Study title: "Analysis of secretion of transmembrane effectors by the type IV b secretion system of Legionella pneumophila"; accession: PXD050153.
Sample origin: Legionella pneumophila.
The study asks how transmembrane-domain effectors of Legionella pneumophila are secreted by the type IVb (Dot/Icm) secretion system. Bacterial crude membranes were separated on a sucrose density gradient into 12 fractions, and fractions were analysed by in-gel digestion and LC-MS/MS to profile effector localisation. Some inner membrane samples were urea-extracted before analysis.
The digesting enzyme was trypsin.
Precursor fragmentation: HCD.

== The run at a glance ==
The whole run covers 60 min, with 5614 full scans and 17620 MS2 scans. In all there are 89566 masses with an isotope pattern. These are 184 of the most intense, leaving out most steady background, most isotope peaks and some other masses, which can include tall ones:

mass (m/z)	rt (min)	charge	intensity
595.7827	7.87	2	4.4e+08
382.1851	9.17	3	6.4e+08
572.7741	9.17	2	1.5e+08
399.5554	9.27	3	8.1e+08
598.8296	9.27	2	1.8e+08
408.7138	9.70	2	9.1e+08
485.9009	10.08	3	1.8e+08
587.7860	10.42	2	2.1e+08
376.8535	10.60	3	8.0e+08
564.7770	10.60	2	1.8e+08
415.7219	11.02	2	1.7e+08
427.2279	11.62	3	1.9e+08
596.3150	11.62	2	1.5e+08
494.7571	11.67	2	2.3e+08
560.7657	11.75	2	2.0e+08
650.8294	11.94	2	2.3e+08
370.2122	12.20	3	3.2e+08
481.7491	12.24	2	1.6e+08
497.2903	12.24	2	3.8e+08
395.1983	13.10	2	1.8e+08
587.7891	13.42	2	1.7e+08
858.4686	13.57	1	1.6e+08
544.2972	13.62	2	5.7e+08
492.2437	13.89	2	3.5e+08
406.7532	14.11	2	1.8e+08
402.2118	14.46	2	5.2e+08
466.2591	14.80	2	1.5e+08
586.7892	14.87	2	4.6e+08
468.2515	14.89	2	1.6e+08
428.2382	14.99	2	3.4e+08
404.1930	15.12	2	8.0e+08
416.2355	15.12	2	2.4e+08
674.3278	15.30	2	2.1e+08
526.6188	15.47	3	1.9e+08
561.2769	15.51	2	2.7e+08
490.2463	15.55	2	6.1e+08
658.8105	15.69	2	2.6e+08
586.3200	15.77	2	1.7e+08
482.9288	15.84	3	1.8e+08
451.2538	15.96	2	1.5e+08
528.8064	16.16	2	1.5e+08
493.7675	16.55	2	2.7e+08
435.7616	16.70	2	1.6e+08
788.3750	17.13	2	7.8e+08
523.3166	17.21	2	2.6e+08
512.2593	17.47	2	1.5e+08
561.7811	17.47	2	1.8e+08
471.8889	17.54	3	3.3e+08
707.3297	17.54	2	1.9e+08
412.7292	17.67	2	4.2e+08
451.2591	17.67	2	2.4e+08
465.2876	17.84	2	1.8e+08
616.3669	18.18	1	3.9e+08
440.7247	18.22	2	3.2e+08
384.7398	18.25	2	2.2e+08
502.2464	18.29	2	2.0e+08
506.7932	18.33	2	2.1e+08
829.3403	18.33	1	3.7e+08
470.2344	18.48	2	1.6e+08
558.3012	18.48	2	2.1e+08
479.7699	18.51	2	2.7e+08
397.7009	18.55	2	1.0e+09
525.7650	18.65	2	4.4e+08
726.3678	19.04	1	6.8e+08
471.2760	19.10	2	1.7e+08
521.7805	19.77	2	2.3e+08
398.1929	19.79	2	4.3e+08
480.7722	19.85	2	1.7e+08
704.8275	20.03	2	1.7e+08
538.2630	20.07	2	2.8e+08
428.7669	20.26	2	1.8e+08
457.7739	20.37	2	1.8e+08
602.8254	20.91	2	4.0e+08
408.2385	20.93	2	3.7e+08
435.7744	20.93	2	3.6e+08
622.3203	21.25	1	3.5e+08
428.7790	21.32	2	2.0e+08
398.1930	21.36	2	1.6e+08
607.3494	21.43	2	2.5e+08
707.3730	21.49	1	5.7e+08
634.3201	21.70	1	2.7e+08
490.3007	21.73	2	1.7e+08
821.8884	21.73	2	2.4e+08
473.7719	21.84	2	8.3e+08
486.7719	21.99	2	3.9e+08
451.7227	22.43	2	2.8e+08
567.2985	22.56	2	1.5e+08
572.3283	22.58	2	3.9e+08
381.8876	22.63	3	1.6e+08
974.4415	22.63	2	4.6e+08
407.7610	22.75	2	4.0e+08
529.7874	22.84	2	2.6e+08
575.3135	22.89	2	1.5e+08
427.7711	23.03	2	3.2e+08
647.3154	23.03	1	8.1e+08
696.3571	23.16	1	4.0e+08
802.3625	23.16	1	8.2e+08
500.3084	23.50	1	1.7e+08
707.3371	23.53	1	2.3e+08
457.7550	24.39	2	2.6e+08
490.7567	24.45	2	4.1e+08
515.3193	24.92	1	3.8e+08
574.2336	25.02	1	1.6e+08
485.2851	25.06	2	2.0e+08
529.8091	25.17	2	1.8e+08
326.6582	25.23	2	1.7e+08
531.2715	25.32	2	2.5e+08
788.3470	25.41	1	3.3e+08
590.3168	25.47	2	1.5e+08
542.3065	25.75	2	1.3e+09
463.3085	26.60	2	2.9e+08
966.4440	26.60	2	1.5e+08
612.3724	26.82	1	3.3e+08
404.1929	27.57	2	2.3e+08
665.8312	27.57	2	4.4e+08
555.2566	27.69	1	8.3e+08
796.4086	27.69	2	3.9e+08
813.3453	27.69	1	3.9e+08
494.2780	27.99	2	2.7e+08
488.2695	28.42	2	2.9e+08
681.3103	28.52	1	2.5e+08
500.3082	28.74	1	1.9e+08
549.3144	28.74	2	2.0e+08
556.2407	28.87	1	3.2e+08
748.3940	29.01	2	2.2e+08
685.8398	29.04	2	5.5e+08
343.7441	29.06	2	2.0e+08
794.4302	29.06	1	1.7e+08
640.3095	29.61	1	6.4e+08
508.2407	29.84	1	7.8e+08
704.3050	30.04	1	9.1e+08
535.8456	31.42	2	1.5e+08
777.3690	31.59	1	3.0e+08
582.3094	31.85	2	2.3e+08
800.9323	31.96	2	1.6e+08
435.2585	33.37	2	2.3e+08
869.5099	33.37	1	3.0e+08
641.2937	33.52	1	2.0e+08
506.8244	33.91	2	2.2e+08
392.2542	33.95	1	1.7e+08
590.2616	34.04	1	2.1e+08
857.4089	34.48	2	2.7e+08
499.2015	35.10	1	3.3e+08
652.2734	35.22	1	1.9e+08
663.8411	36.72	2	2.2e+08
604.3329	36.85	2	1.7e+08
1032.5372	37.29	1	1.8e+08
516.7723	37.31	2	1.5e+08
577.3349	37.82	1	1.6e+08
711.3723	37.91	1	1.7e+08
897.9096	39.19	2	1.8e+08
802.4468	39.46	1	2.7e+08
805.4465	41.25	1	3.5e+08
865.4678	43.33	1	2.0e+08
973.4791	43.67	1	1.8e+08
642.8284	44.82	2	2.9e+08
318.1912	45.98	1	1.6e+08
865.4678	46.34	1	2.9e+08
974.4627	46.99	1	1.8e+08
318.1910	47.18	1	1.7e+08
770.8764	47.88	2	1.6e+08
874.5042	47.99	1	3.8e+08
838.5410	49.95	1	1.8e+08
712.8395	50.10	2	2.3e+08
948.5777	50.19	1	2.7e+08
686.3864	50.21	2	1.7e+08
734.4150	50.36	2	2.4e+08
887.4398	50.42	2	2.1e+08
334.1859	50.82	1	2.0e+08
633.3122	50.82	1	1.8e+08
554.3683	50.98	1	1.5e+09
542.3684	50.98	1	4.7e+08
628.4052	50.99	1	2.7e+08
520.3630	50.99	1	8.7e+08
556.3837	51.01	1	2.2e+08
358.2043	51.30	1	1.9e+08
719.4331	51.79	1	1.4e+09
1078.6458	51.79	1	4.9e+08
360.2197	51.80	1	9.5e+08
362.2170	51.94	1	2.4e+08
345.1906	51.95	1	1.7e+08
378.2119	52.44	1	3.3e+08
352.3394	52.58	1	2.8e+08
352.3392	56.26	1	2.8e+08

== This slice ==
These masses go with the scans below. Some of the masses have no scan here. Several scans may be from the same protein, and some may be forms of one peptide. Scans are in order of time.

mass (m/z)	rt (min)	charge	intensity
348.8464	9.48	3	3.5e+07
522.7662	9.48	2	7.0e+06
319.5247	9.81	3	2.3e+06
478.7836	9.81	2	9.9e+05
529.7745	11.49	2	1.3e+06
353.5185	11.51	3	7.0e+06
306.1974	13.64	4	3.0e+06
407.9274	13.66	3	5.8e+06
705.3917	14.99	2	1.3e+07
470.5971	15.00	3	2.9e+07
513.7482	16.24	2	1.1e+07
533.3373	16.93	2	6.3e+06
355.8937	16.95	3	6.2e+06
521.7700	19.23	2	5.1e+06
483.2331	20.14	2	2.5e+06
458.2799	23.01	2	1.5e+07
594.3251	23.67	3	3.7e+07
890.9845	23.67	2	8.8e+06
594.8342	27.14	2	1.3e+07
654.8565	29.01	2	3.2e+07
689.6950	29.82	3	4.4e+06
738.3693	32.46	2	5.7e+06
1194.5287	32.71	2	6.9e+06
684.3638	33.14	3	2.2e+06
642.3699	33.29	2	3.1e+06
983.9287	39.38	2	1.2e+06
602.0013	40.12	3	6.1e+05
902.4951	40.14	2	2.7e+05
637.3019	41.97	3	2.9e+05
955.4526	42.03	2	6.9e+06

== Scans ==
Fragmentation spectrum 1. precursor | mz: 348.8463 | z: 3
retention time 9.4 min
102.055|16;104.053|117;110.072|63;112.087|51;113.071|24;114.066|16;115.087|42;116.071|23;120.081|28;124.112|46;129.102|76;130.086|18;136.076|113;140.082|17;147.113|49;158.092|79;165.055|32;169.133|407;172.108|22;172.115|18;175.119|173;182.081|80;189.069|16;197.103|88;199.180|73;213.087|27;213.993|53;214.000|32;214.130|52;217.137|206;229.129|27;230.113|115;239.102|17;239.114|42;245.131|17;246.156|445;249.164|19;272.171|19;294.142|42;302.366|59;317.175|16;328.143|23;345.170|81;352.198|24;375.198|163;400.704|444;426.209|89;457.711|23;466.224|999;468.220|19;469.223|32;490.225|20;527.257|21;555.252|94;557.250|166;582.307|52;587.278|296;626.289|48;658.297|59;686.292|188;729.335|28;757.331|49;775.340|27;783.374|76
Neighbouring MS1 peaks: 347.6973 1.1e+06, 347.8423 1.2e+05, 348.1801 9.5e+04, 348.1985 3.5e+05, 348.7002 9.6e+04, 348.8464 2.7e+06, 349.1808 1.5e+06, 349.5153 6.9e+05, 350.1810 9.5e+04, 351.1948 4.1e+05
Best hit: IMGRPDEAR
Assignment confidence: very strong
Next best: nothing close
Assignments: 175.119 = y1 +R | 246.156 = y2 +A | 375.198 = y3 +E | 490.225 = y4 +D | 587.278 = y5 +P | 294.142 = y5^2 | 400.704 = y7^2 +GR | 466.224 = y8^2 +M | 245.131 = b2 +IM | 158.092 = y1-NH3 | 229.129 = y2-NH3 | 783.374 = y7-NH3 | 457.711 = y8-NH3^2 | 217.137 = a2 | 189.069 = MG internal | 213.087 = PD internal | 214.130 = GR internal | 345.170 = MGR internal | 426.209 = GRPD internal | 102.055 = imm(E) | 104.053 = imm(M) | 112.087 = imm(R-NH3)

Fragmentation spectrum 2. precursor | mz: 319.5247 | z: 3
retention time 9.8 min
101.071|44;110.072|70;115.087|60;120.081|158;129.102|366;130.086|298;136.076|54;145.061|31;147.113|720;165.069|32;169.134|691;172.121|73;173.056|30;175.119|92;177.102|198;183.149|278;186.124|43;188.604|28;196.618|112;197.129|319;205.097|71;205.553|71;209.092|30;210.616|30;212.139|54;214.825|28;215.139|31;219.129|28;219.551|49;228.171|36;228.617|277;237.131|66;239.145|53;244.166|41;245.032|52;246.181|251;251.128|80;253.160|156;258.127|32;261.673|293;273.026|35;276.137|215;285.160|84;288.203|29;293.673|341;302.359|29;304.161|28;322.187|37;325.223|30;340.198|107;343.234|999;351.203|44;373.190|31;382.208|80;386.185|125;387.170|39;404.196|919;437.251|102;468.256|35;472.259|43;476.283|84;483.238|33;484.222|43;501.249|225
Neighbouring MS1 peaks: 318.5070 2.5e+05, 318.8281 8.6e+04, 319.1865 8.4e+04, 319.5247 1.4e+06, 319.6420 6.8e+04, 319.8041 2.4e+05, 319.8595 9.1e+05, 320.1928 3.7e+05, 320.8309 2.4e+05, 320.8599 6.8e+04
Best hit: M[Oxidation]KQPIPVK
Assignment confidence: very strong
Next best: nothing close
Assignments: 147.113 = y1 +K | 246.181 = y2 +V | 343.234 = y3 +P | 172.121 = y3^2 | 276.137 = b2 +M[Oxidation]K | 404.196 = b3 +Q | 501.249 = b4 +P | 251.128 = b4^2 | 129.102 = y1-H2O | 130.086 = y1-NH3 | 228.171 = y2-H2O | 325.223 = y3-H2O | 212.139 = b2-CH4SO | 258.127 = b2-H2O | 340.198 = b3-CH4SO | 386.185 = b3-H2O | 387.170 = b3-NH3 | 437.251 = b4-CH4SO | 483.238 = b4-H2O | 484.222 = b4-NH3 | 169.134 = PV-CO internal | 197.129 = PV internal | 101.071 = imm(Q)

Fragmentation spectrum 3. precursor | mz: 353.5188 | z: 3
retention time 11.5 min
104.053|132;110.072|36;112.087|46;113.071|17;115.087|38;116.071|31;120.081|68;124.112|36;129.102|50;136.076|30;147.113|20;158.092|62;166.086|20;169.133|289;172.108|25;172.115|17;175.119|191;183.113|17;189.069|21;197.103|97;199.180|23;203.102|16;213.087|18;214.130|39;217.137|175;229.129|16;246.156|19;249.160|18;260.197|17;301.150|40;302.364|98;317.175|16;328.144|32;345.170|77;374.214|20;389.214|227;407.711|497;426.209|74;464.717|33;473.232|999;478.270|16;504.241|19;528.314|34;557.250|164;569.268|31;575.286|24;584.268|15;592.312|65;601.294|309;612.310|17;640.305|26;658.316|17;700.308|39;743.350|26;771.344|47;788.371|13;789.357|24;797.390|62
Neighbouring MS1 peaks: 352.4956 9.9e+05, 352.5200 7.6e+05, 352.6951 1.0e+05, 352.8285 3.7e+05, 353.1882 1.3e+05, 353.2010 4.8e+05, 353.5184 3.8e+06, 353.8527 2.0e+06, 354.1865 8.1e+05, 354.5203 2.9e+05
Compared with scan 1, this peptide measures about 14.02 Da heavier. Recurring here: scan 1's y1 and y2. Shifted by that mass, divided by the ion's charge: that scan's y3 to 389.214, y4 to 504.241, y5 to 601.294, y5^2 to 301.150, y7^2 to 407.711.
Best hit: IMGRPDE[Methyl]AR
Assignment confidence: strong
Next best: nothing close
Assignments: 175.119 = y1 +R | 246.156 = y2 +A | 389.214 = y3 +E[Methyl] | 504.241 = y4 +D | 601.294 = y5 +P | 301.150 = y5^2 | 407.711 = y7^2 +GR | 473.232 = y8^2 +M | 158.092 = y1-NH3 | 229.129 = y2-NH3 | 584.268 = y5-NH3 | 797.390 = y7-NH3 | 464.717 = y8-NH3^2 | 217.137 = a2 | 189.069 = MG internal | 213.087 = PD internal | 214.130 = GR internal | 345.170 = MGR internal | 426.209 = GRPD internal | 104.053 = imm(M) | 112.087 = imm(R-NH3)

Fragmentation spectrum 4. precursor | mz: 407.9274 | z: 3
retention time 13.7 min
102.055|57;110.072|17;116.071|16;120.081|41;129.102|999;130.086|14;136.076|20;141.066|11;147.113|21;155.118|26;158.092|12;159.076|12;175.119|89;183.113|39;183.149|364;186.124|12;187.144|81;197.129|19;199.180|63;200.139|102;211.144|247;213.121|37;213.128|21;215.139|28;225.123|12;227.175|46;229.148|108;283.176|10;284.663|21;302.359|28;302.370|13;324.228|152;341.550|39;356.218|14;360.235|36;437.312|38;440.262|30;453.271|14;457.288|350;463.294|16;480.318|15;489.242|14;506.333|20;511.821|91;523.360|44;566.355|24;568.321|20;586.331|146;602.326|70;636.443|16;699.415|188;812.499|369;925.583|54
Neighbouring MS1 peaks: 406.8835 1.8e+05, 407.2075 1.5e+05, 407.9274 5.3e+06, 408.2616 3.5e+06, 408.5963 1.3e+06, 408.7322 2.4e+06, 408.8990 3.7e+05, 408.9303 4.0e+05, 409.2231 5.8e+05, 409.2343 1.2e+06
Best hit: AKPILIEPGKR
Assignment confidence: very strong
Next best: nothing close
Assignments: 175.119 = y1 +R | 360.235 = y3 +GK | 457.288 = y4 +P | 229.148 = y4^2 | 586.331 = y5 +E | 699.415 = y6 +I | 812.499 = y7 +L | 925.583 = y8 +I | 463.294 = y8^2 | 511.821 = y9^2 +P | 341.550 = y9^3 | 200.139 = b2 +AK | 523.360 = b5 +PIL | 636.443 = b6 +I | 158.092 = y1-NH3 | 440.262 = y4-NH3 | 568.321 = y5-H2O | 284.663 = y5-H2O^2 | 183.113 = b2-NH3 | 197.129 = b4-NH3^2 | 506.333 = b5-NH3 | 183.149 = PI-CO internal | 186.124 = GK internal | 199.180 = IL-CO internal | 211.144 = PI internal | 227.175 = IL internal | 283.176 = PGK internal | 324.228 = PIL internal | 356.218 = LIE internal | 437.312 = PILI internal | 453.271 = LIEP internal | 566.355 = PILIE internal | 102.055 = imm(E)

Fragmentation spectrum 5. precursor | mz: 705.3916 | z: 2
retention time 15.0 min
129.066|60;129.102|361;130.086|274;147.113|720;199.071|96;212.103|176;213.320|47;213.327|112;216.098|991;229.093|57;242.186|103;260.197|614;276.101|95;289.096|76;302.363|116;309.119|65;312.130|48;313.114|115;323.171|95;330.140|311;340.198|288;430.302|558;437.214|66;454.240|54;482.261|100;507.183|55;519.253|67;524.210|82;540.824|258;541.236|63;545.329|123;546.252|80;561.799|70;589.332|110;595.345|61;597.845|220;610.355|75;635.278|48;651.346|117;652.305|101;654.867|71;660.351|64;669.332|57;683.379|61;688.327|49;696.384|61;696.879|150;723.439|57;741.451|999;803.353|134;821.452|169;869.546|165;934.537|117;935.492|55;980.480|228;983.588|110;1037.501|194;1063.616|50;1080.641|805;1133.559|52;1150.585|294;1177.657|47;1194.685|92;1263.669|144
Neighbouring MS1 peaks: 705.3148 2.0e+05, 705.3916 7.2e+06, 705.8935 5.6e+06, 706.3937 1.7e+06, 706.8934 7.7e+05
Best hit: TNNPNKPVDGIIK
Assignment confidence: very strong
Next best: nothing close
Assignments: 147.113 = y1 +K | 260.197 = y2 +I | 430.302 = y4 +GI | 545.329 = y5 +D | 741.451 = y7 +PV | 869.546 = y8 +K | 983.588 = y9 +N | 1080.641 = y10 +P | 540.824 = y10^2 | 1194.685 = y11 +N | 597.845 = y11^2 | 654.867 = y12^2 +N | 216.098 = b2 +TN | 330.140 = b3 +N | 541.236 = b5 +PN | 669.332 = b6 +K | 980.480 = b9 +PVD | 1037.501 = b10 +G | 519.253 = b10^2 | 1150.585 = b11 +I | 1263.669 = b12 +I | 129.102 = y1-H2O | 130.086 = y1-NH3 | 242.186 = y2-H2O | 723.439 = y7-H2O | 1063.616 = y10-NH3 | 1177.657 = y11-NH3 | 589.332 = y11-NH3^2 | 199.071 = b2-NH3 | 312.130 = b3-H2O | 313.114 = b3-NH3 | 524.210 = b5-NH3 | 652.305 = b6-NH3 | 1133.559 = b11-NH3 | 696.384 = parent-H2O^2 | 696.879 = parent-NH3^2 | 212.103 = NP internal | 229.093 = NN internal | 340.198 = PNK internal | 454.240 = NPNK internal | 482.261 = PVDGI internal | 595.345 = PVDGII internal | 651.346 = PNKPVD internal

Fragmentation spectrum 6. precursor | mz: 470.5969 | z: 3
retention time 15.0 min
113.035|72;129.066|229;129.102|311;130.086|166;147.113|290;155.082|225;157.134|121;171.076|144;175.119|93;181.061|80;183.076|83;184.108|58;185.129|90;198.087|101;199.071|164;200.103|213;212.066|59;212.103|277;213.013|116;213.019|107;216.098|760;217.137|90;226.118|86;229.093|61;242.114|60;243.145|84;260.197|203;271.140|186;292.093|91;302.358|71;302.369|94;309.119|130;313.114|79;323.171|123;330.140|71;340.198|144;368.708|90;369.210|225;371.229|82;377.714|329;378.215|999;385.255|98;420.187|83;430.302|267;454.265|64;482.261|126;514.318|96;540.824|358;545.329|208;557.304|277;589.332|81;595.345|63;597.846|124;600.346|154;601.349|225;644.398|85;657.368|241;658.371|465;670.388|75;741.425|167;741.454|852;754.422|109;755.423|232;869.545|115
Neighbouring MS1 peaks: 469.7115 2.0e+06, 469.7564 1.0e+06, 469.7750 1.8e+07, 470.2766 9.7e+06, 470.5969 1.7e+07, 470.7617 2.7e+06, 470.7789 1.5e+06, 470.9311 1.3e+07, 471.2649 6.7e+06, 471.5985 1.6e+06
The same neutral mass as scan 5, in a different charge state and at about the same time. Shared peaks include that scan's y1, y2, y4, y5, y7, y8, y10^2 and y11^2.
Best hit: TNNPNKPVDGIIK
Assignment confidence: very strong
Next best: nothing close
Assignments: 147.113 = y1 +K | 260.197 = y2 +I | 430.302 = y4 +GI | 545.329 = y5 +D | 644.398 = y6 +V | 741.454 = y7 +P | 371.229 = y7^2 | 869.545 = y8 +K | 540.824 = y10^2 +PN | 597.846 = y11^2 +N | 216.098 = b2 +TN | 330.140 = b3 +N | 129.102 = y1-H2O | 130.086 = y1-NH3 | 589.332 = y11-NH3^2 | 198.087 = b2-H2O | 199.071 = b2-NH3 | 313.114 = b3-NH3 | 340.198 = PNK internal | 482.261 = PVDGI internal | 595.345 = PVDGII internal

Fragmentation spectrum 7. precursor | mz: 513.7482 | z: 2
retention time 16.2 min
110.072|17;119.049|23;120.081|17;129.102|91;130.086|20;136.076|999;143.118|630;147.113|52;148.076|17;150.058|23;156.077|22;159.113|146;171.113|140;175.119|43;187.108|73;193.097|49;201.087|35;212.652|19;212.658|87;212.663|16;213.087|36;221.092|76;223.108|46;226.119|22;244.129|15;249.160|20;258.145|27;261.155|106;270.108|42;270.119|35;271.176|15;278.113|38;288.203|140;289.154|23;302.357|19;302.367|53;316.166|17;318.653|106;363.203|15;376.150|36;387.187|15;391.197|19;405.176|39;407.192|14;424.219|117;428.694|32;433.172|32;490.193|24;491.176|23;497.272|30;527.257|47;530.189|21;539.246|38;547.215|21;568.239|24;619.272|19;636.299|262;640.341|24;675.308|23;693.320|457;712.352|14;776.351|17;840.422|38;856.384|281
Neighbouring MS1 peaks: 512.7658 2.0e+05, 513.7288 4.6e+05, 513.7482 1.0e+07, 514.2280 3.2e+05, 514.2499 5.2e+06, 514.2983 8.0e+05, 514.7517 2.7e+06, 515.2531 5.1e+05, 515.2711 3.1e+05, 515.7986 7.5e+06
Best hit: GLYGPDYNK
Assignment confidence: very strong
Next best: nothing close
Assignments: 147.113 = y1 +K | 261.155 = y2 +N | 424.219 = y3 +Y | 539.246 = y4 +D | 636.299 = y5 +P | 318.653 = y5^2 | 693.320 = y6 +G | 856.384 = y7 +Y | 428.694 = y7^2 | 171.113 = b2 +GL | 391.197 = b4 +YG | 129.102 = y1-H2O | 130.086 = y1-NH3 | 244.129 = y2-NH3 | 407.192 = y3-NH3 | 619.272 = y5-NH3 | 675.308 = y6-H2O | 316.166 = b3-H2O | 143.118 = a2 | 363.203 = a4 | 193.097 = YG-CO internal | 213.087 = PD internal | 221.092 = YG internal | 270.108 = GPD internal | 278.113 = YN internal | 376.150 = PDY internal | 433.172 = YGPD internal | 490.193 = PDYN internal | 136.076 = imm(Y)

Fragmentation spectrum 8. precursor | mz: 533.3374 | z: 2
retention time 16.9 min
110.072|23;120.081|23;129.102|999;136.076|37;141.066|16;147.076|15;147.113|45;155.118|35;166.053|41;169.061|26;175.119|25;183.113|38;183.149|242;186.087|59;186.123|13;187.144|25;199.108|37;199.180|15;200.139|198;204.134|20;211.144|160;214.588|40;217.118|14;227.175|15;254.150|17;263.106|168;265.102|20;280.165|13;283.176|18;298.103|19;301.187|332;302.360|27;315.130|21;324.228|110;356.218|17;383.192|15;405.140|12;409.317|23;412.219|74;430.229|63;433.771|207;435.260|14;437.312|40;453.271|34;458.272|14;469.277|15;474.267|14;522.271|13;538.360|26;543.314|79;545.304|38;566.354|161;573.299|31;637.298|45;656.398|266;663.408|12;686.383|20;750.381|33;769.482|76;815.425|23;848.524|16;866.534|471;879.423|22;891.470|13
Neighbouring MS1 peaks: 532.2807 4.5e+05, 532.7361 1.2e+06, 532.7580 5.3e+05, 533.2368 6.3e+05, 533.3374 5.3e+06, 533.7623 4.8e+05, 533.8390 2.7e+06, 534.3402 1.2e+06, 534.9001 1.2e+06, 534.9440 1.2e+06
Against scan 4, this peptide measures about 156.10 Da lighter. Shared peaks include scan 4's b2. Moved by the same mass: scan 4's y3 to 204.134 (y2 here), y4 to 301.187 (y3 here), y5 to 430.229 (y4 here), y6 to 543.314 (y5 here), y7 to 656.398 (y6 here).
Best hit: AKPILIEPGK
Assignment confidence: very strong
Next best: nothing close
Assignments: 147.113 = y1 +K | 204.134 = y2 +G | 301.187 = y3 +P | 430.229 = y4 +E | 543.314 = y5 +I | 656.398 = y6 +L | 769.482 = y7 +I | 866.534 = y8 +P | 433.771 = y8^2 | 200.139 = b2 +AK | 129.102 = y1-H2O | 186.123 = y2-H2O | 283.176 = y3-H2O | 412.219 = y4-H2O | 848.524 = y8-H2O | 183.113 = b2-NH3 | 280.165 = b3-NH3 | 324.228 = PIL internal | 356.218 = LIE internal | 437.312 = PILI internal | 453.271 = LIEP internal | 566.354 = PILIE internal | 663.408 = PILIEP internal

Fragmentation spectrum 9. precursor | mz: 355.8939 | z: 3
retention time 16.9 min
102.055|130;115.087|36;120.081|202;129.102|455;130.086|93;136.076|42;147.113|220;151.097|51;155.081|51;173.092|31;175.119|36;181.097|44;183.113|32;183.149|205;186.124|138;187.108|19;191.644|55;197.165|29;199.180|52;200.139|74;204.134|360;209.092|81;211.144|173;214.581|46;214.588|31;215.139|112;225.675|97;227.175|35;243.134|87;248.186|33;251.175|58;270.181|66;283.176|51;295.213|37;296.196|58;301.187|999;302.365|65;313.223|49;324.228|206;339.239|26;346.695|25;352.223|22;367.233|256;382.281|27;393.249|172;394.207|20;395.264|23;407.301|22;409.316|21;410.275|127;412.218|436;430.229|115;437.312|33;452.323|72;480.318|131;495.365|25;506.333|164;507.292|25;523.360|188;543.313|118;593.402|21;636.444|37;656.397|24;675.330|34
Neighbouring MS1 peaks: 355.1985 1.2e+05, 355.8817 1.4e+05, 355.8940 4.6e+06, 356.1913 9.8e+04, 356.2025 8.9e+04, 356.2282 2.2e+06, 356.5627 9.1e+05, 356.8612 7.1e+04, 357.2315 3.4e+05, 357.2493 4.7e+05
The same neutral mass as scan 8, in a different charge state and at about the same time. The peaks in common include scan 8's b2, y1, y2, y3, y4, y5 and y6.
Best hit: AKPILIEPGK
Assignment confidence: very strong
Next best: nothing close
Assignments: 147.113 = y1 +K | 204.134 = y2 +G | 301.187 = y3 +P | 151.097 = y3^2 | 430.229 = y4 +E | 543.313 = y5 +I | 656.397 = y6 +L | 200.139 = b2 +AK | 410.275 = b4 +PI | 523.360 = b5 +L | 636.444 = b6 +I | 129.102 = y1-H2O | 130.086 = y1-NH3 | 186.124 = y2-H2O | 187.108 = y2-NH3 | 283.176 = y3-H2O | 412.218 = y4-H2O | 183.113 = b2-NH3 | 393.249 = b4-NH3 | 506.333 = b5-NH3 | 382.281 = a4 | 495.365 = a5 | 155.081 = PG internal | 183.149 = PI-CO internal | 199.180 = IL-CO internal | 211.144 = PI internal | 215.139 = IE-CO internal | 227.175 = IL internal | 243.134 = IE internal | 324.228 = PIL internal | 339.239 = KPI internal | 437.312 = PILI internal | 452.323 = KPIL internal | 102.055 = imm(E)

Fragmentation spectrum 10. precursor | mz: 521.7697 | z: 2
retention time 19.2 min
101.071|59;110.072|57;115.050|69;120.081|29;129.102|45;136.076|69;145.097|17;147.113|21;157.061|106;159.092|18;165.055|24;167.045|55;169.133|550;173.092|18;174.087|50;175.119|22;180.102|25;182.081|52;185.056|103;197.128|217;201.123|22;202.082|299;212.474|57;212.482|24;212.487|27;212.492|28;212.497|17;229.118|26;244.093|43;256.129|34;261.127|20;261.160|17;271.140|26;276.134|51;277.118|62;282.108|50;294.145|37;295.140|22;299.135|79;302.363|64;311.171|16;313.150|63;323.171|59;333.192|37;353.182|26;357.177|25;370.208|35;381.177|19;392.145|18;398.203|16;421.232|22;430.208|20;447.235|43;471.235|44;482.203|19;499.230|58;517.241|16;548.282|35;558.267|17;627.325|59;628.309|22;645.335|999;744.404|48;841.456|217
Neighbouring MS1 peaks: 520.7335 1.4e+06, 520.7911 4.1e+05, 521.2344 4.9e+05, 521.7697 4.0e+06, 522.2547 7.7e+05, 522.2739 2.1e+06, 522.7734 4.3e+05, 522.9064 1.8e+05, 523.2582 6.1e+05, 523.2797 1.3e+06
Best hit: SNPVPTNWK
Assignment confidence: very strong
Next best: nothing close
Assignments: 147.113 = y1 +K | 333.192 = y2 +W | 447.235 = y3 +N | 548.282 = y4 +T | 645.335 = y5 +P | 323.171 = y5^2 | 744.404 = y6 +V | 841.456 = y7 +P | 421.232 = y7^2 | 202.082 = b2 +SN | 299.135 = b3 +P | 398.203 = b4 +V | 129.102 = y1-H2O | 430.208 = y3-NH3 | 627.325 = y5-H2O | 628.309 = y5-NH3 | 185.056 = b2-NH3 | 282.108 = b3-NH3 | 381.177 = b4-NH3 | 174.087 = a2 | 271.140 = a3 | 370.208 = a4 | 169.133 = PV-CO internal | 197.128 = PV internal | 295.140 = PTN-H2O internal | 311.171 = NPV internal | 313.150 = PTN internal | 499.230 = PTNW internal | 159.092 = imm(W)

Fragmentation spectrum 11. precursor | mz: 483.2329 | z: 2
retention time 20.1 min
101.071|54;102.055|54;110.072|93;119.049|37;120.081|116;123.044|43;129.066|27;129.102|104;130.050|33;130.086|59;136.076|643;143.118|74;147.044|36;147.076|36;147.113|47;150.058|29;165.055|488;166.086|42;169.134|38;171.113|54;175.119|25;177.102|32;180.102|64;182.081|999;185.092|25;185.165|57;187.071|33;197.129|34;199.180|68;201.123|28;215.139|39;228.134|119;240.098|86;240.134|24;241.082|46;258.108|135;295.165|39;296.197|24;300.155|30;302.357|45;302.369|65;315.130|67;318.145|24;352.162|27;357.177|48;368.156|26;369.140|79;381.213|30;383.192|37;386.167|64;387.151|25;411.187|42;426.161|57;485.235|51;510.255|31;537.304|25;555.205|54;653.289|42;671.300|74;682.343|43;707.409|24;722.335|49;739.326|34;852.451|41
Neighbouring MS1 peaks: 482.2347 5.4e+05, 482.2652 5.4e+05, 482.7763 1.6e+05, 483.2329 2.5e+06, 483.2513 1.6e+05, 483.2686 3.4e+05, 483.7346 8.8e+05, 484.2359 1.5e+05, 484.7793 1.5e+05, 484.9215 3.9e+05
Best hit: VQEQEGLY
Assignment confidence: strong
Next best: nothing close
Assignments: 182.081 = y1 +Y | 295.165 = y2 +L | 228.134 = b2 +VQ | 357.177 = b3 +E | 485.235 = b4 +Q | 671.300 = b6 +EG | 653.289 = b6-H2O | 300.155 = EGL internal | 315.130 = QEG internal | 368.156 = QEQ-H2O internal | 369.140 = EQE-H2O internal | 386.167 = QEQ internal | 387.151 = EQE internal | 101.071 = imm(Q) | 102.055 = imm(E) | 136.076 = imm(Y)

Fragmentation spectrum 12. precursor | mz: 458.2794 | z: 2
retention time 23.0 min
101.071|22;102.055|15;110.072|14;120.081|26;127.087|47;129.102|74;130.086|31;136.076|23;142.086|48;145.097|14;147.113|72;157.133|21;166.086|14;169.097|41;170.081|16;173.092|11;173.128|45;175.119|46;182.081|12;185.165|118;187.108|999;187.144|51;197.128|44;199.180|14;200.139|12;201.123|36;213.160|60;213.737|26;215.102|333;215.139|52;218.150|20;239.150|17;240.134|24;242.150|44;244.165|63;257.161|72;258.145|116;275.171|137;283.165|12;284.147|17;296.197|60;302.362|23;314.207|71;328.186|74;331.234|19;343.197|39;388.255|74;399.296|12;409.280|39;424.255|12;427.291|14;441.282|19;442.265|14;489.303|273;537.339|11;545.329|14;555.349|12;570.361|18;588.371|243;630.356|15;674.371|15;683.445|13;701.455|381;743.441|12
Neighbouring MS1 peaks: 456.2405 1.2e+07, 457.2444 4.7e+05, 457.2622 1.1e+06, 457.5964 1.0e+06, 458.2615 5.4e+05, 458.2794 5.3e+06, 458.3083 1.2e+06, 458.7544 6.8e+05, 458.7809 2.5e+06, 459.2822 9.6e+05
Best hit: DVLVTIQK
Assignment confidence: very strong
Next best: nothing close
Assignments: 147.113 = y1 +K | 275.171 = y2 +Q | 388.255 = y3 +I | 489.303 = y4 +T | 588.371 = y5 +V | 701.455 = y6 +L | 215.102 = b2 +DV | 328.186 = b3 +L | 129.102 = y1-H2O | 130.086 = y1-NH3 | 257.161 = y2-H2O | 258.145 = y2-NH3 | 570.361 = y5-H2O | 683.445 = y6-H2O | 187.108 = a2 | 173.128 = VT-CO internal | 185.165 = VL-CO internal | 187.144 = TI-CO internal | 197.128 = TI-H2O internal | 201.123 = VT internal | 213.160 = VL internal | 215.139 = TI internal | 242.150 = IQ internal | 296.197 = LVT-H2O internal | 314.207 = LVT internal | 343.197 = TIQ internal | 427.291 = LVTI internal | 442.265 = VTIQ internal | 101.071 = imm(Q)

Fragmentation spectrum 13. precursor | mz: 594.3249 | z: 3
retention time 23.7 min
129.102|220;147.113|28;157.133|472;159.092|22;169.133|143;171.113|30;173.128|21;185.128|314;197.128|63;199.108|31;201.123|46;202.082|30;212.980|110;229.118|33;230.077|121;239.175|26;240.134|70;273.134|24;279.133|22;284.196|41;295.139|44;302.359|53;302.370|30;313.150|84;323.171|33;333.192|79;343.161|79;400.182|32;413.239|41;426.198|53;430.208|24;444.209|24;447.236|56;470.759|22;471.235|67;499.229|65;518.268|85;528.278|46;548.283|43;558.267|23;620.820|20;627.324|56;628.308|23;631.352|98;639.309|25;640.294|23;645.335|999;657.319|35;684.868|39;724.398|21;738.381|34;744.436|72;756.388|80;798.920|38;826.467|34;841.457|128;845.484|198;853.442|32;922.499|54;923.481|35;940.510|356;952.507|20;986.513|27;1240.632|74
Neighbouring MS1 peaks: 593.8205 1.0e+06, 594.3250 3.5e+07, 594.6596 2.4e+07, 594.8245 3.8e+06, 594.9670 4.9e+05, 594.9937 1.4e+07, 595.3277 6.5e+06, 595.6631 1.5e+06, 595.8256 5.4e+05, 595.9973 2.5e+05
Relative to scan 10, this peptide measures about 738.43 Da heavier. Recurring here: that scan's y1, y2, y3, y4, y5, y5^2 and y7. Moved by the same mass: that scan's b2 to 940.510 (b9 here).
Best hit: ALVEKPTSNPVPTNWK
Assignment confidence: very strong
Next best: nothing close
Assignments: 147.113 = y1 +K | 333.192 = y2 +W | 447.236 = y3 +N | 548.283 = y4 +T | 645.335 = y5 +P | 323.171 = y5^2 | 841.457 = y7 +PV | 1240.632 = y11 | 620.820 = y11^2 | 684.868 = y12^2 +K | 798.920 = y14^2 +VE | 185.128 = b2 +AL | 284.196 = b3 +V | 413.239 = b4 +E | 826.467 = b8 | 940.510 = b9 +N | 470.759 = b9^2 | 129.102 = y1-H2O | 430.208 = y3-NH3 | 627.324 = y5-H2O | 628.308 = y5-NH3 | 922.499 = b9-H2O | 923.481 = b9-NH3 | 157.133 = a2 | 169.133 = PV-CO internal | 171.113 = PT-CO internal | 197.128 = PV internal | 199.108 = PT internal | 201.123 = VE-CO internal | 202.082 = SN internal | 229.118 = VE internal | 295.139 = PTN-H2O internal | 313.150 = PTN internal | 400.182 = PTSN internal | 499.229 = PTNW internal | 159.092 = imm(W)

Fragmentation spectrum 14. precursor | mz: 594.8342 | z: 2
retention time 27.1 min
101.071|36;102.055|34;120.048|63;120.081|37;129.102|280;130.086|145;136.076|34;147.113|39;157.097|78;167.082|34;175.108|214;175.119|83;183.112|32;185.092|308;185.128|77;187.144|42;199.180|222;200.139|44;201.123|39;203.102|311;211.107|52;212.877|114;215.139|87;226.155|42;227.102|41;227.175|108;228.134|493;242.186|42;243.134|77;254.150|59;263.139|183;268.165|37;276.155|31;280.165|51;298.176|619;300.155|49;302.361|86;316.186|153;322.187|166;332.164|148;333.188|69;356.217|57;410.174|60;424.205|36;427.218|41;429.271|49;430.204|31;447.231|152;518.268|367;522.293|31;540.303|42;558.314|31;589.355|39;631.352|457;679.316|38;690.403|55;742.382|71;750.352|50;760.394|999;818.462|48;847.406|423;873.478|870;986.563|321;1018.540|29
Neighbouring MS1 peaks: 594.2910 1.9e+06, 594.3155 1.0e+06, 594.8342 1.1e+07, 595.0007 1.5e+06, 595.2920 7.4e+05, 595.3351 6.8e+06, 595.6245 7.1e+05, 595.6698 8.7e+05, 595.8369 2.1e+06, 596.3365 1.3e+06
Best hit: TTIIEIANGTR
Assignment confidence: very strong
Next best: nothing close
Assignments: 175.119 = y1 +R | 333.188 = y3 +GT | 447.231 = y4 +N | 518.268 = y5 +A | 631.352 = y6 +I | 760.394 = y7 +E | 873.478 = y8 +I | 986.563 = y9 +I | 203.102 = b2 +TT | 316.186 = b3 +I | 429.271 = b4 +I | 558.314 = b5 +E | 430.204 = y4-NH3 | 742.382 = y7-H2O | 185.092 = b2-H2O | 298.176 = b3-H2O | 540.303 = b5-H2O | 175.108 = a2 | 185.128 = IA internal | 187.144 = TI-CO internal | 199.180 = II-CO internal | 215.139 = TI internal | 227.175 = II internal | 243.134 = IE internal | 356.217 = IIE internal | 102.055 = imm(E)

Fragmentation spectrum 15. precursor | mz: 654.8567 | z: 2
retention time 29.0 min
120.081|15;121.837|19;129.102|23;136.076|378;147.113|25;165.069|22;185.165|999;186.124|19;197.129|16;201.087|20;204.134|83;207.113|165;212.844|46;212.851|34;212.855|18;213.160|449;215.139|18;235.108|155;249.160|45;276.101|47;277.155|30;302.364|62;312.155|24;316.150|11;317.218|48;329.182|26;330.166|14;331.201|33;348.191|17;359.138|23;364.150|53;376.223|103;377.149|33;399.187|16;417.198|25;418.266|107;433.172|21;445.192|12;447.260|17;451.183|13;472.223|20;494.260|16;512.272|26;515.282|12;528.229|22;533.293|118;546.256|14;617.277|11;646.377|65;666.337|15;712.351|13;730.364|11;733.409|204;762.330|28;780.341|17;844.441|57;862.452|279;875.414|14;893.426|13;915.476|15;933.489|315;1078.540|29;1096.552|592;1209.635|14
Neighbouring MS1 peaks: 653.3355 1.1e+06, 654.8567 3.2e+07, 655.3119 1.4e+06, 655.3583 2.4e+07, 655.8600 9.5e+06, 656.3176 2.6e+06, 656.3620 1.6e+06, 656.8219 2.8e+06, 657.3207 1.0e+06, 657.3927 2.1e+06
Best hit: VIYAESIDTLGK
Assignment confidence: very strong
Next best: nothing close
Assignments: 147.113 = y1 +K | 204.134 = y2 +G | 317.218 = y3 +L | 418.266 = y4 +T | 533.293 = y5 +D | 646.377 = y6 +I | 733.409 = y7 +S | 862.452 = y8 +E | 933.489 = y9 +A | 1096.552 = y10 +Y | 1209.635 = y11 +I | 213.160 = b2 +VI | 376.223 = b3 +Y | 447.260 = b4 +A | 129.102 = y1-H2O | 186.124 = y2-H2O | 515.282 = y5-H2O | 844.441 = y8-H2O | 915.476 = y9-H2O | 1078.540 = y10-H2O | 185.165 = a2 | 197.129 = TL-H2O internal | 201.087 = AE internal | 207.113 = YA-CO internal | 215.139 = TL internal | 235.108 = YA internal | 249.160 = IY-CO internal | 277.155 = IY internal | 312.155 = ESI-H2O internal | 316.150 = SID internal | 330.166 = ESI internal | 348.191 = IYA internal | 364.150 = YAE internal | 417.198 = SIDT internal | 445.192 = ESID internal | 451.183 = YAES internal | 136.076 = imm(Y)

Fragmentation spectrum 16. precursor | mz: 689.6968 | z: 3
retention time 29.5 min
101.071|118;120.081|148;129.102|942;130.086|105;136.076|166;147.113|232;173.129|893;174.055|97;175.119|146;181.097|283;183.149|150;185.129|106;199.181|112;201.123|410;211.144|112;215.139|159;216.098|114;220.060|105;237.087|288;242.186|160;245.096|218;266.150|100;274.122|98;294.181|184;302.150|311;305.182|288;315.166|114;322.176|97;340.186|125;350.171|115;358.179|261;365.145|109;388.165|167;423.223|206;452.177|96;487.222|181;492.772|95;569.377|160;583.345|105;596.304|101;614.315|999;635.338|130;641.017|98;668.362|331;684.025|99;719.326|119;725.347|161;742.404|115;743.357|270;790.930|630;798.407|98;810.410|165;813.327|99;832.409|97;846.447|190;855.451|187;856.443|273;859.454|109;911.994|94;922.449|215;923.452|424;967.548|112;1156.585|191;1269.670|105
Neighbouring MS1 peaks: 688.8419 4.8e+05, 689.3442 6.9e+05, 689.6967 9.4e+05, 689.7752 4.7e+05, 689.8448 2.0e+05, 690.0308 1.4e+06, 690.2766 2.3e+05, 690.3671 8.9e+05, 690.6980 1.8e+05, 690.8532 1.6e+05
Best hit: M[Oxidation]PIEPTIIGDKIEPPDSAK
Assignment confidence: very strong
Next best: nothing close
Assignments: 147.113 = y1 +K | 305.182 = y3 +SA | 614.315 = y6 +PPD | 743.357 = y7 +E | 856.443 = y8 +I | 492.772 = y9^2 +K | 1156.585 = y11 +GD | 1269.670 = y12 +I | 635.338 = y12^2 | 742.404 = y14^2 +TI | 790.930 = y15^2 +P | 855.451 = y16^2 +E | 911.994 = y17^2 +I | 245.096 = b2 +M[Oxidation]P | 358.179 = b3 +I | 487.222 = b4 +E | 798.407 = b7 +PTI | 129.102 = y1-H2O | 130.086 = y1-NH3 | 201.123 = y2-NH3 | 596.304 = y6-H2O | 725.347 = y7-H2O | 846.447 = y16-H2O^2 | 181.097 = b2-CH4SO | 294.181 = b3-CH4SO | 423.223 = b4-CH4SO | 668.362 = parent-CH4SO^3 | 684.025 = parent-NH3^3 | 183.149 = PI-CO internal | 211.144 = PI internal | 215.139 = TI internal | 242.186 = KI internal | 322.176 = PIE-H2O internal | 340.186 = PIE internal

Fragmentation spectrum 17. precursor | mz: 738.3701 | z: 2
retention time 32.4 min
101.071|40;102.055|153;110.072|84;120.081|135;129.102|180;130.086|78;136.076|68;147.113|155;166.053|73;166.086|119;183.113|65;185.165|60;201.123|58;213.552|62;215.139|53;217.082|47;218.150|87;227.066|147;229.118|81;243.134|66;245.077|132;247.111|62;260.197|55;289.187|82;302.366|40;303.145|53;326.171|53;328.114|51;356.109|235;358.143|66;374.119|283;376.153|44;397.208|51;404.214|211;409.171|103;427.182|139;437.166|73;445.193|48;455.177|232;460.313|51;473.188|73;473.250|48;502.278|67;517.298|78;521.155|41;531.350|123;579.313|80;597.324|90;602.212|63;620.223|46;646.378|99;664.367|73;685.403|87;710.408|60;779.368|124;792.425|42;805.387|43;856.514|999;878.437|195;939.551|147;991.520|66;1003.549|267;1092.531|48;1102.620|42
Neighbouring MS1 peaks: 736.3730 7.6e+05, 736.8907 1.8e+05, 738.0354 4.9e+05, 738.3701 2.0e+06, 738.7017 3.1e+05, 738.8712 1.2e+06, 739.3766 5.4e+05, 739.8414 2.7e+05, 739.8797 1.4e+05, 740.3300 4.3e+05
Best hit: EDEVM[Oxidation]PLDASLIK
Assignment confidence: very strong
Next best: nothing close
Assignments: 147.113 = y1 +K | 260.197 = y2 +I | 460.313 = y4 +SL | 531.350 = y5 +A | 646.378 = y6 +D | 856.514 = y8 +PL | 1003.549 = y9 +M[Oxidation] | 502.278 = y9^2 | 1102.620 = y10 +V | 245.077 = b2 +ED | 374.119 = b3 +E | 473.188 = b4 +V | 620.223 = b5 +M[Oxidation] | 129.102 = y1-H2O | 130.086 = y1-NH3 | 939.551 = y9-CH4SO | 227.066 = b2-H2O | 356.109 = b3-H2O | 455.177 = b4-H2O | 602.212 = b5-H2O | 102.055 = a1 | 217.082 = a2 | 445.193 = a4 | 183.113 = SL-H2O internal | 201.123 = SL internal | 229.118 = EV internal | 247.111 = VM[Oxidation] internal | 326.171 = PLD internal | 358.143 = EVM[Oxidation]-H2O internal | 376.153 = EVM[Oxidation] internal | 397.208 = PLDA internal | 597.324 = PLDASL internal

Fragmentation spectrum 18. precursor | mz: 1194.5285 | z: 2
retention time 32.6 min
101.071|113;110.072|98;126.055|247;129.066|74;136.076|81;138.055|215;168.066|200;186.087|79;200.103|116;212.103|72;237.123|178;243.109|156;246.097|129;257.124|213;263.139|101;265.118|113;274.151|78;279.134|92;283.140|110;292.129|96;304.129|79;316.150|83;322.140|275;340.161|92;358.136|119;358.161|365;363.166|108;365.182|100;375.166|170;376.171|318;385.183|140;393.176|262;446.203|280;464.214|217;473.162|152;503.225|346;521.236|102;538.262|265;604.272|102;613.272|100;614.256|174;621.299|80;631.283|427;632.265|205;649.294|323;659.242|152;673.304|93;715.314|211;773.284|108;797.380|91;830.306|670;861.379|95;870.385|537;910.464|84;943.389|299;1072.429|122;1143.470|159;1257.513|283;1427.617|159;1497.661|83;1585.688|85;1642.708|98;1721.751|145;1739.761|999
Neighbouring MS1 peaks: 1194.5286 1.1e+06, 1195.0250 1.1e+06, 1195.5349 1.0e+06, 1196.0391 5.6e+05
Best hit: TYGAAGQPGGTGINAEIGNWDDHS
Assignment confidence: very strong
Next best: nothing close
Assignments: 243.109 = y2 +HS | 358.136 = y3 +D | 473.162 = y4 +D | 659.242 = y5 +W | 773.284 = y6 +N | 830.306 = y7 +G | 943.389 = y8 +I | 1072.429 = y9 +E | 1143.470 = y10 +A | 1257.513 = y11 +N | 1427.617 = y13 +GI | 1585.688 = y15 +GT | 1642.708 = y16 +G | 1739.761 = y17 +P | 870.385 = y17^2 | 265.118 = b2 +TY | 322.140 = b3 +G | 393.176 = b4 +A | 464.214 = b5 +A | 521.236 = b6 +G | 649.294 = b7 +Q | 1721.751 = y17-H2O | 861.379 = y17-H2O^2 | 304.129 = b3-H2O | 375.166 = b4-H2O | 446.203 = b5-H2O | 503.225 = b6-H2O | 631.283 = b7-H2O | 632.265 = b7-NH3 | 237.123 = a2 | 365.182 = a4 | 621.299 = a7 | 129.066 = GA internal | 186.087 = GQ internal | 200.103 = GAA internal | 212.103 = PGG internal | 257.124 = AGQ internal | 283.140 = GQP internal | 292.129 = YGA internal | 340.161 = GQPG internal | 363.166 = YGAA internal | 101.071 = imm(Q) | 110.072 = imm(H) | 136.076 = imm(Y)

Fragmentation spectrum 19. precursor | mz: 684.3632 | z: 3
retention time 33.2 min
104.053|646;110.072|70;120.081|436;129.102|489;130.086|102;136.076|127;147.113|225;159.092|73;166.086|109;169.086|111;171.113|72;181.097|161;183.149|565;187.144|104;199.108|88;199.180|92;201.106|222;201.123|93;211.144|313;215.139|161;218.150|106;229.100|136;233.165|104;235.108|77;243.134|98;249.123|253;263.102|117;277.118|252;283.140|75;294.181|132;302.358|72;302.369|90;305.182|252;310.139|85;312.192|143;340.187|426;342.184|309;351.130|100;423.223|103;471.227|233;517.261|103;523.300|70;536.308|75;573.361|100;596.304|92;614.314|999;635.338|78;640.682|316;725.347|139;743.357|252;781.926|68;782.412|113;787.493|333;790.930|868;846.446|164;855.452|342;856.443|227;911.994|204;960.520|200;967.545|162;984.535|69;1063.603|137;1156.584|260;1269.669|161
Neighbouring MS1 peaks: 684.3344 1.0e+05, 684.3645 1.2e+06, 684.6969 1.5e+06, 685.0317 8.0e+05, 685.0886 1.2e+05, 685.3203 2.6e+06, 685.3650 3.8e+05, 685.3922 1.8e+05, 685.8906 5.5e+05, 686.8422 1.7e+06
Relative to scan 16, this peptide measures about 16.00 Da lighter. Recurring here: that scan's y7, y8, y11, y12, y12^2, y15^2, y16^2 and y17^2. Moved by the same mass: that scan's b2 to 229.100, b3 to 342.184, b4 to 471.227, b7 to 782.412.
Best hit: MPIEPTIIGDKIEPPDSAK
Assignment confidence: very strong
Next best: nothing close
Assignments: 147.113 = y1 +K | 218.150 = y2 +A | 305.182 = y3 +S | 517.261 = y5 +PD | 614.314 = y6 +P | 743.357 = y7 +E | 856.443 = y8 +I | 984.535 = y9 +K | 1156.584 = y11 +GD | 1269.669 = y12 +I | 635.338 = y12^2 | 790.930 = y15^2 +PTI | 855.452 = y16^2 +E | 911.994 = y17^2 +I | 960.520 = y18^2 +P | 640.682 = y18^3 | 229.100 = b2 +MP | 342.184 = b3 +I | 471.227 = b4 +E | 782.412 = b7 +PTI | 129.102 = y1-H2O | 130.086 = y1-NH3 | 201.123 = y2-NH3 | 596.304 = y6-H2O | 725.347 = y7-H2O | 781.926 = y15-H2O^2 | 846.446 = y16-H2O^2 | 201.106 = a2 | 171.113 = IG internal | 181.097 = PT-H2O internal | 183.149 = PI-CO internal | 187.144 = TI-CO internal | 199.108 = PT internal | 211.144 = PI internal | 215.139 = TI internal | 243.134 = IE internal | 294.181 = PTI-H2O internal | 310.139 = PPD internal | 312.192 = PTI internal | 340.187 = PIE internal | 104.053 = imm(M)

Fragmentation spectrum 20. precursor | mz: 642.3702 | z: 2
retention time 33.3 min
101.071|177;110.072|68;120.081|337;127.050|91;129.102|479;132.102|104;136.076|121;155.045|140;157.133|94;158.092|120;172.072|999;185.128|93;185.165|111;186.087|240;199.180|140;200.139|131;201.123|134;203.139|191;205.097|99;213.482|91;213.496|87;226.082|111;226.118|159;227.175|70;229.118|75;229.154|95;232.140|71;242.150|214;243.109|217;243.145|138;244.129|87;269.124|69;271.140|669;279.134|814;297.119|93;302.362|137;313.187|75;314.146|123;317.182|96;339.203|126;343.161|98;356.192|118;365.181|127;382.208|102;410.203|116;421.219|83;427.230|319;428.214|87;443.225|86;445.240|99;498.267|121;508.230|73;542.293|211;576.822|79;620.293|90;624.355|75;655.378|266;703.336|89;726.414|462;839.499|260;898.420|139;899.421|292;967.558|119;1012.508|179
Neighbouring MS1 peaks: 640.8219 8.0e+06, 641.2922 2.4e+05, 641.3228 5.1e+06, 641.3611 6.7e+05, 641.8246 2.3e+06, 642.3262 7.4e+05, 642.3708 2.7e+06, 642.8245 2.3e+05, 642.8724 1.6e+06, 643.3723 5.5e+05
Best hit: AKQDVLAIQNAL
Assignment confidence: very strong
Next best: nothing close
Assignments: 132.102 = y1 +L | 203.139 = y2 +A | 317.182 = y3 +N | 445.240 = y4 +Q | 200.139 = b2 +AK | 443.225 = b4 +QD | 542.293 = b5 +V | 655.378 = b6 +L | 726.414 = b7 +A | 839.499 = b8 +I | 967.558 = b9 +Q | 576.822 = b11^2 +NA | 185.128 = y2-H2O | 427.230 = y4-H2O | 428.214 = y4-NH3 | 101.071 = imm(Q)

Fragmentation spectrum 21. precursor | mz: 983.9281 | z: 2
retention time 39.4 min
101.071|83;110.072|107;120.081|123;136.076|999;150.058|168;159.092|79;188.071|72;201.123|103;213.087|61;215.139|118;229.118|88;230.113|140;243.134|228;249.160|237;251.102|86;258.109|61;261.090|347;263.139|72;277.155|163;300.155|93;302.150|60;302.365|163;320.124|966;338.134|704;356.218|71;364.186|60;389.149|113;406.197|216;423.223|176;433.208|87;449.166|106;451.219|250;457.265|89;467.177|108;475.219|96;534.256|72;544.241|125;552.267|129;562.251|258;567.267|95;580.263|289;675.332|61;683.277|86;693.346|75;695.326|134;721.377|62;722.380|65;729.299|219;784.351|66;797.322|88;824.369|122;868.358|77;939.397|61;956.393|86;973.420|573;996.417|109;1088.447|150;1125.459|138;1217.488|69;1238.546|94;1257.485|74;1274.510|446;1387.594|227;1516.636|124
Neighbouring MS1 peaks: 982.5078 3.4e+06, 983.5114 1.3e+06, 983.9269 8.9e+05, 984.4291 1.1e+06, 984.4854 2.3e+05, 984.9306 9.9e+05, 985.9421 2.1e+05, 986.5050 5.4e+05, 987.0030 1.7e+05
Best hit: SSYIELGEDPFHNAQEM
Assignment confidence: very strong
Next best: nothing close
Assignments: 150.058 = y1 +M | 729.299 = y6 | 973.420 = y8 +PF | 1088.447 = y9 +D | 1217.488 = y10 +E | 1274.510 = y11 +G | 1387.594 = y12 +L | 1516.636 = y13 +E | 338.134 = b3 +SSY | 451.219 = b4 +I | 580.263 = b5 +E | 693.346 = b6 +L | 261.090 = y2-H2O | 389.149 = y3-H2O | 956.393 = y8-NH3 | 1257.485 = y11-NH3 | 320.124 = b3-H2O | 433.208 = b4-H2O | 562.251 = b5-H2O | 675.332 = b6-H2O | 423.223 = a4 | 552.267 = a5 | 213.087 = DP internal | 215.139 = IE-CO internal | 230.113 = QE-CO internal | 243.134 = IE internal | 249.160 = YI-CO internal | 251.102 = SY internal | 258.109 = QE internal | 277.155 = YI internal | 300.155 = ELG internal | 356.218 = IEL internal | 364.186 = SYI internal | 406.197 = YIE internal | 567.267 = PFHNA internal | 695.326 = PFHNAQ internal | 101.071 = imm(Q) | 110.072 = imm(H) | 120.081 = imm(F) | 136.076 = imm(Y)

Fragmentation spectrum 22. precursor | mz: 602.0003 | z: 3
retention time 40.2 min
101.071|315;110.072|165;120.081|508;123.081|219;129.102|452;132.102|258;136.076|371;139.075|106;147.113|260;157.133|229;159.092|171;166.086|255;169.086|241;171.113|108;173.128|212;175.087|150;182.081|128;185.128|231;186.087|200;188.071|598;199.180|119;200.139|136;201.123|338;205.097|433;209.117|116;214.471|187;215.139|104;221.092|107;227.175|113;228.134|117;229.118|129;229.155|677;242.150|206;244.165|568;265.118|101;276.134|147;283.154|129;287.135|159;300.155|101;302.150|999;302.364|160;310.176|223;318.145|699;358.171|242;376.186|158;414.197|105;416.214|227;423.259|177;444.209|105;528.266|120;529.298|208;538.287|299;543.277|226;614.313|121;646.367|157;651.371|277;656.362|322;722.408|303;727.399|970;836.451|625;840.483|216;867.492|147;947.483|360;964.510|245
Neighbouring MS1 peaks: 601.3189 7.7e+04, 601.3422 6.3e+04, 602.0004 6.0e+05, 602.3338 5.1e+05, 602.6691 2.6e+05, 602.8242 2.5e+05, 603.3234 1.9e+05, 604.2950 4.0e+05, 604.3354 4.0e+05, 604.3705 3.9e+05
Best hit: AKQ[Deamidated]DVLAIQNALDLYK
Assignment confidence: strong
Next best: nothing close
Assignments: 147.113 = y1 +K | 310.176 = y2 +Y | 423.259 = y3 +L | 538.287 = y4 +D | 651.371 = y5 +L | 722.408 = y6 +A | 836.451 = y7 +N | 964.510 = y8 +Q | 200.139 = b2 +AK | 444.209 = b4 +Q[Deamidated]D | 543.277 = b5 +V | 656.362 = b6 +L | 727.399 = b7 +A | 840.483 = b8 +I | 129.102 = y1-H2O | 947.483 = y8-NH3 | 416.214 = a4 | 300.155 = ALD internal | 414.197 = NALD internal | 101.071 = imm(Q) | 136.076 = imm(Y)

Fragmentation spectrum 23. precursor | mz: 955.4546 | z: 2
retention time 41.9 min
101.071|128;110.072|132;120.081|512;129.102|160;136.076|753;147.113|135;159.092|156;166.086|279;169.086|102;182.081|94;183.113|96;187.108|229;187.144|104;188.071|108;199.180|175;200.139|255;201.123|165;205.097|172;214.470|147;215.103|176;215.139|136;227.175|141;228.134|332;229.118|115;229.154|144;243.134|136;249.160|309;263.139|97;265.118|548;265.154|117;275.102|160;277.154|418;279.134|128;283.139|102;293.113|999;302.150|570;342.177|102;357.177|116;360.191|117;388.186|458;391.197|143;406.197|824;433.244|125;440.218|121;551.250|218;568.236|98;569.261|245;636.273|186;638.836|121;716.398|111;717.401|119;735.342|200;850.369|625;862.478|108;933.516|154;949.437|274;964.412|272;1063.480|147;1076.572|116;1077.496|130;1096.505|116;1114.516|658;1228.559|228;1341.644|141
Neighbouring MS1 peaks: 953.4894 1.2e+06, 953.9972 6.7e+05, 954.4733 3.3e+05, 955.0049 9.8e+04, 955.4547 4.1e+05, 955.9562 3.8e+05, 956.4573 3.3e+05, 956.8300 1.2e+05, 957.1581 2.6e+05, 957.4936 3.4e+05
Best hit: EYLYLNPGQHTDVDVF
Assignment confidence: strong
Next best: nothing close
Assignments: 166.086 = y1 +F | 265.154 = y2 +V | 1114.516 = y10 | 1228.559 = y11 +N | 1341.644 = y12 +L | 293.113 = b2 +EY | 406.197 = b3 +L | 569.261 = b4 +Y | 1096.505 = y10-H2O | 275.102 = b2-H2O | 388.186 = b3-H2O | 551.250 = b4-H2O | 265.118 = a2 | 187.108 = DV-CO internal | 200.139 = LN-CO internal | 215.103 = DV internal | 228.134 = LN internal | 249.160 = YL-CO internal | 277.154 = YL internal | 283.139 = PGQ internal | 391.197 = YLN internal | 440.218 = YLY internal | 636.273 = PGQHTD internal | 101.071 = imm(Q) | 110.072 = imm(H) | 120.081 = imm(F) | 136.076 = imm(Y)

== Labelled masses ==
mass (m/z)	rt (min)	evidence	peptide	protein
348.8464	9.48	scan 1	IMGRPDEAR	gspG
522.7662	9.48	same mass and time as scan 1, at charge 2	IMGRPDEAR	gspG
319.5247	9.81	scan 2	M[Oxidation]KQPIPVK	copA2
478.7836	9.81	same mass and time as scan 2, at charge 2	M[Oxidation]KQPIPVK	copA2
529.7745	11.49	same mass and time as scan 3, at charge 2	IMGRPDE[Methyl]AR	gspG
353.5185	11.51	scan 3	IMGRPDE[Methyl]AR	gspG
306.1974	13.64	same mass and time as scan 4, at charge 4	AKPILIEPGKR	copA2
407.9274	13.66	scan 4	AKPILIEPGKR	copA2
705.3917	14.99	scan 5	TNNPNKPVDGIIK	copA2
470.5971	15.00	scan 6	TNNPNKPVDGIIK	copA2
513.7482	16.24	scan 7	GLYGPDYNK	copA2
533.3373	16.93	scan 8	AKPILIEPGK	copA2
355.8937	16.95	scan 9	AKPILIEPGK	copA2
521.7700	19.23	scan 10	SNPVPTNWK	gspG
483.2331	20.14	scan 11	VQEQEGLY	copA2
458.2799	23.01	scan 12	DVLVTIQK	copA2
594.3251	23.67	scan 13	ALVEKPTSNPVPTNWK	gspG
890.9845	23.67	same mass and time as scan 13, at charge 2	ALVEKPTSNPVPTNWK	gspG
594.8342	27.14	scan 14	TTIIEIANGTR	copA2
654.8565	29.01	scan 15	VIYAESIDTLGK	copA2
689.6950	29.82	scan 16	M[Oxidation]PIEPTIIGDKIEPPDSAK	copA2
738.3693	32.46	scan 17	EDEVM[Oxidation]PLDASLIK	copA2
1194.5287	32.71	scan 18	TYGAAGQPGGTGINAEIGNWDDHS	gspG
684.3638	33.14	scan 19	MPIEPTIIGDKIEPPDSAK	copA2
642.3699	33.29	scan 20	AKQDVLAIQNAL	gspG
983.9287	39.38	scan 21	SSYIELGEDPFHNAQEM	copA2
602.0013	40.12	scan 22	AKQ[Deamidated]DVLAIQNALDLYK	gspG
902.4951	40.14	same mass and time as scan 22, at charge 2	AKQ[Deamidated]DVLAIQNALDLYK	gspG
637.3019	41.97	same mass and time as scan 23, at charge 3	EYLYLNPGQHTDVDVF	gspG
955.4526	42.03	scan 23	EYLYLNPGQHTDVDVF	gspG

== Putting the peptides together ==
- Scans 1, 3, 10, 13, 18, 20, 22 and 23: 7 peptides of Type II secretion system core protein G (gspG, A0AAN5Q898). These scans cover residues 30-38, 42-57, 72-87 and 101-140 of its 140 residues.
- Scans 2, 4, 5, 6, 7, 8, 9, 11, 12, 14, 15, 16, 17, 19 and 21: 12 peptides of Putative copper efflux ATPase (copA2, Q8RNQ3). These scans cover residues 94-101, 216-223, 391-398, 403-414, 649-667, 684-696, 718-728, 807-817, 836-848, 860-876 and 880-888 of its 1060 residues.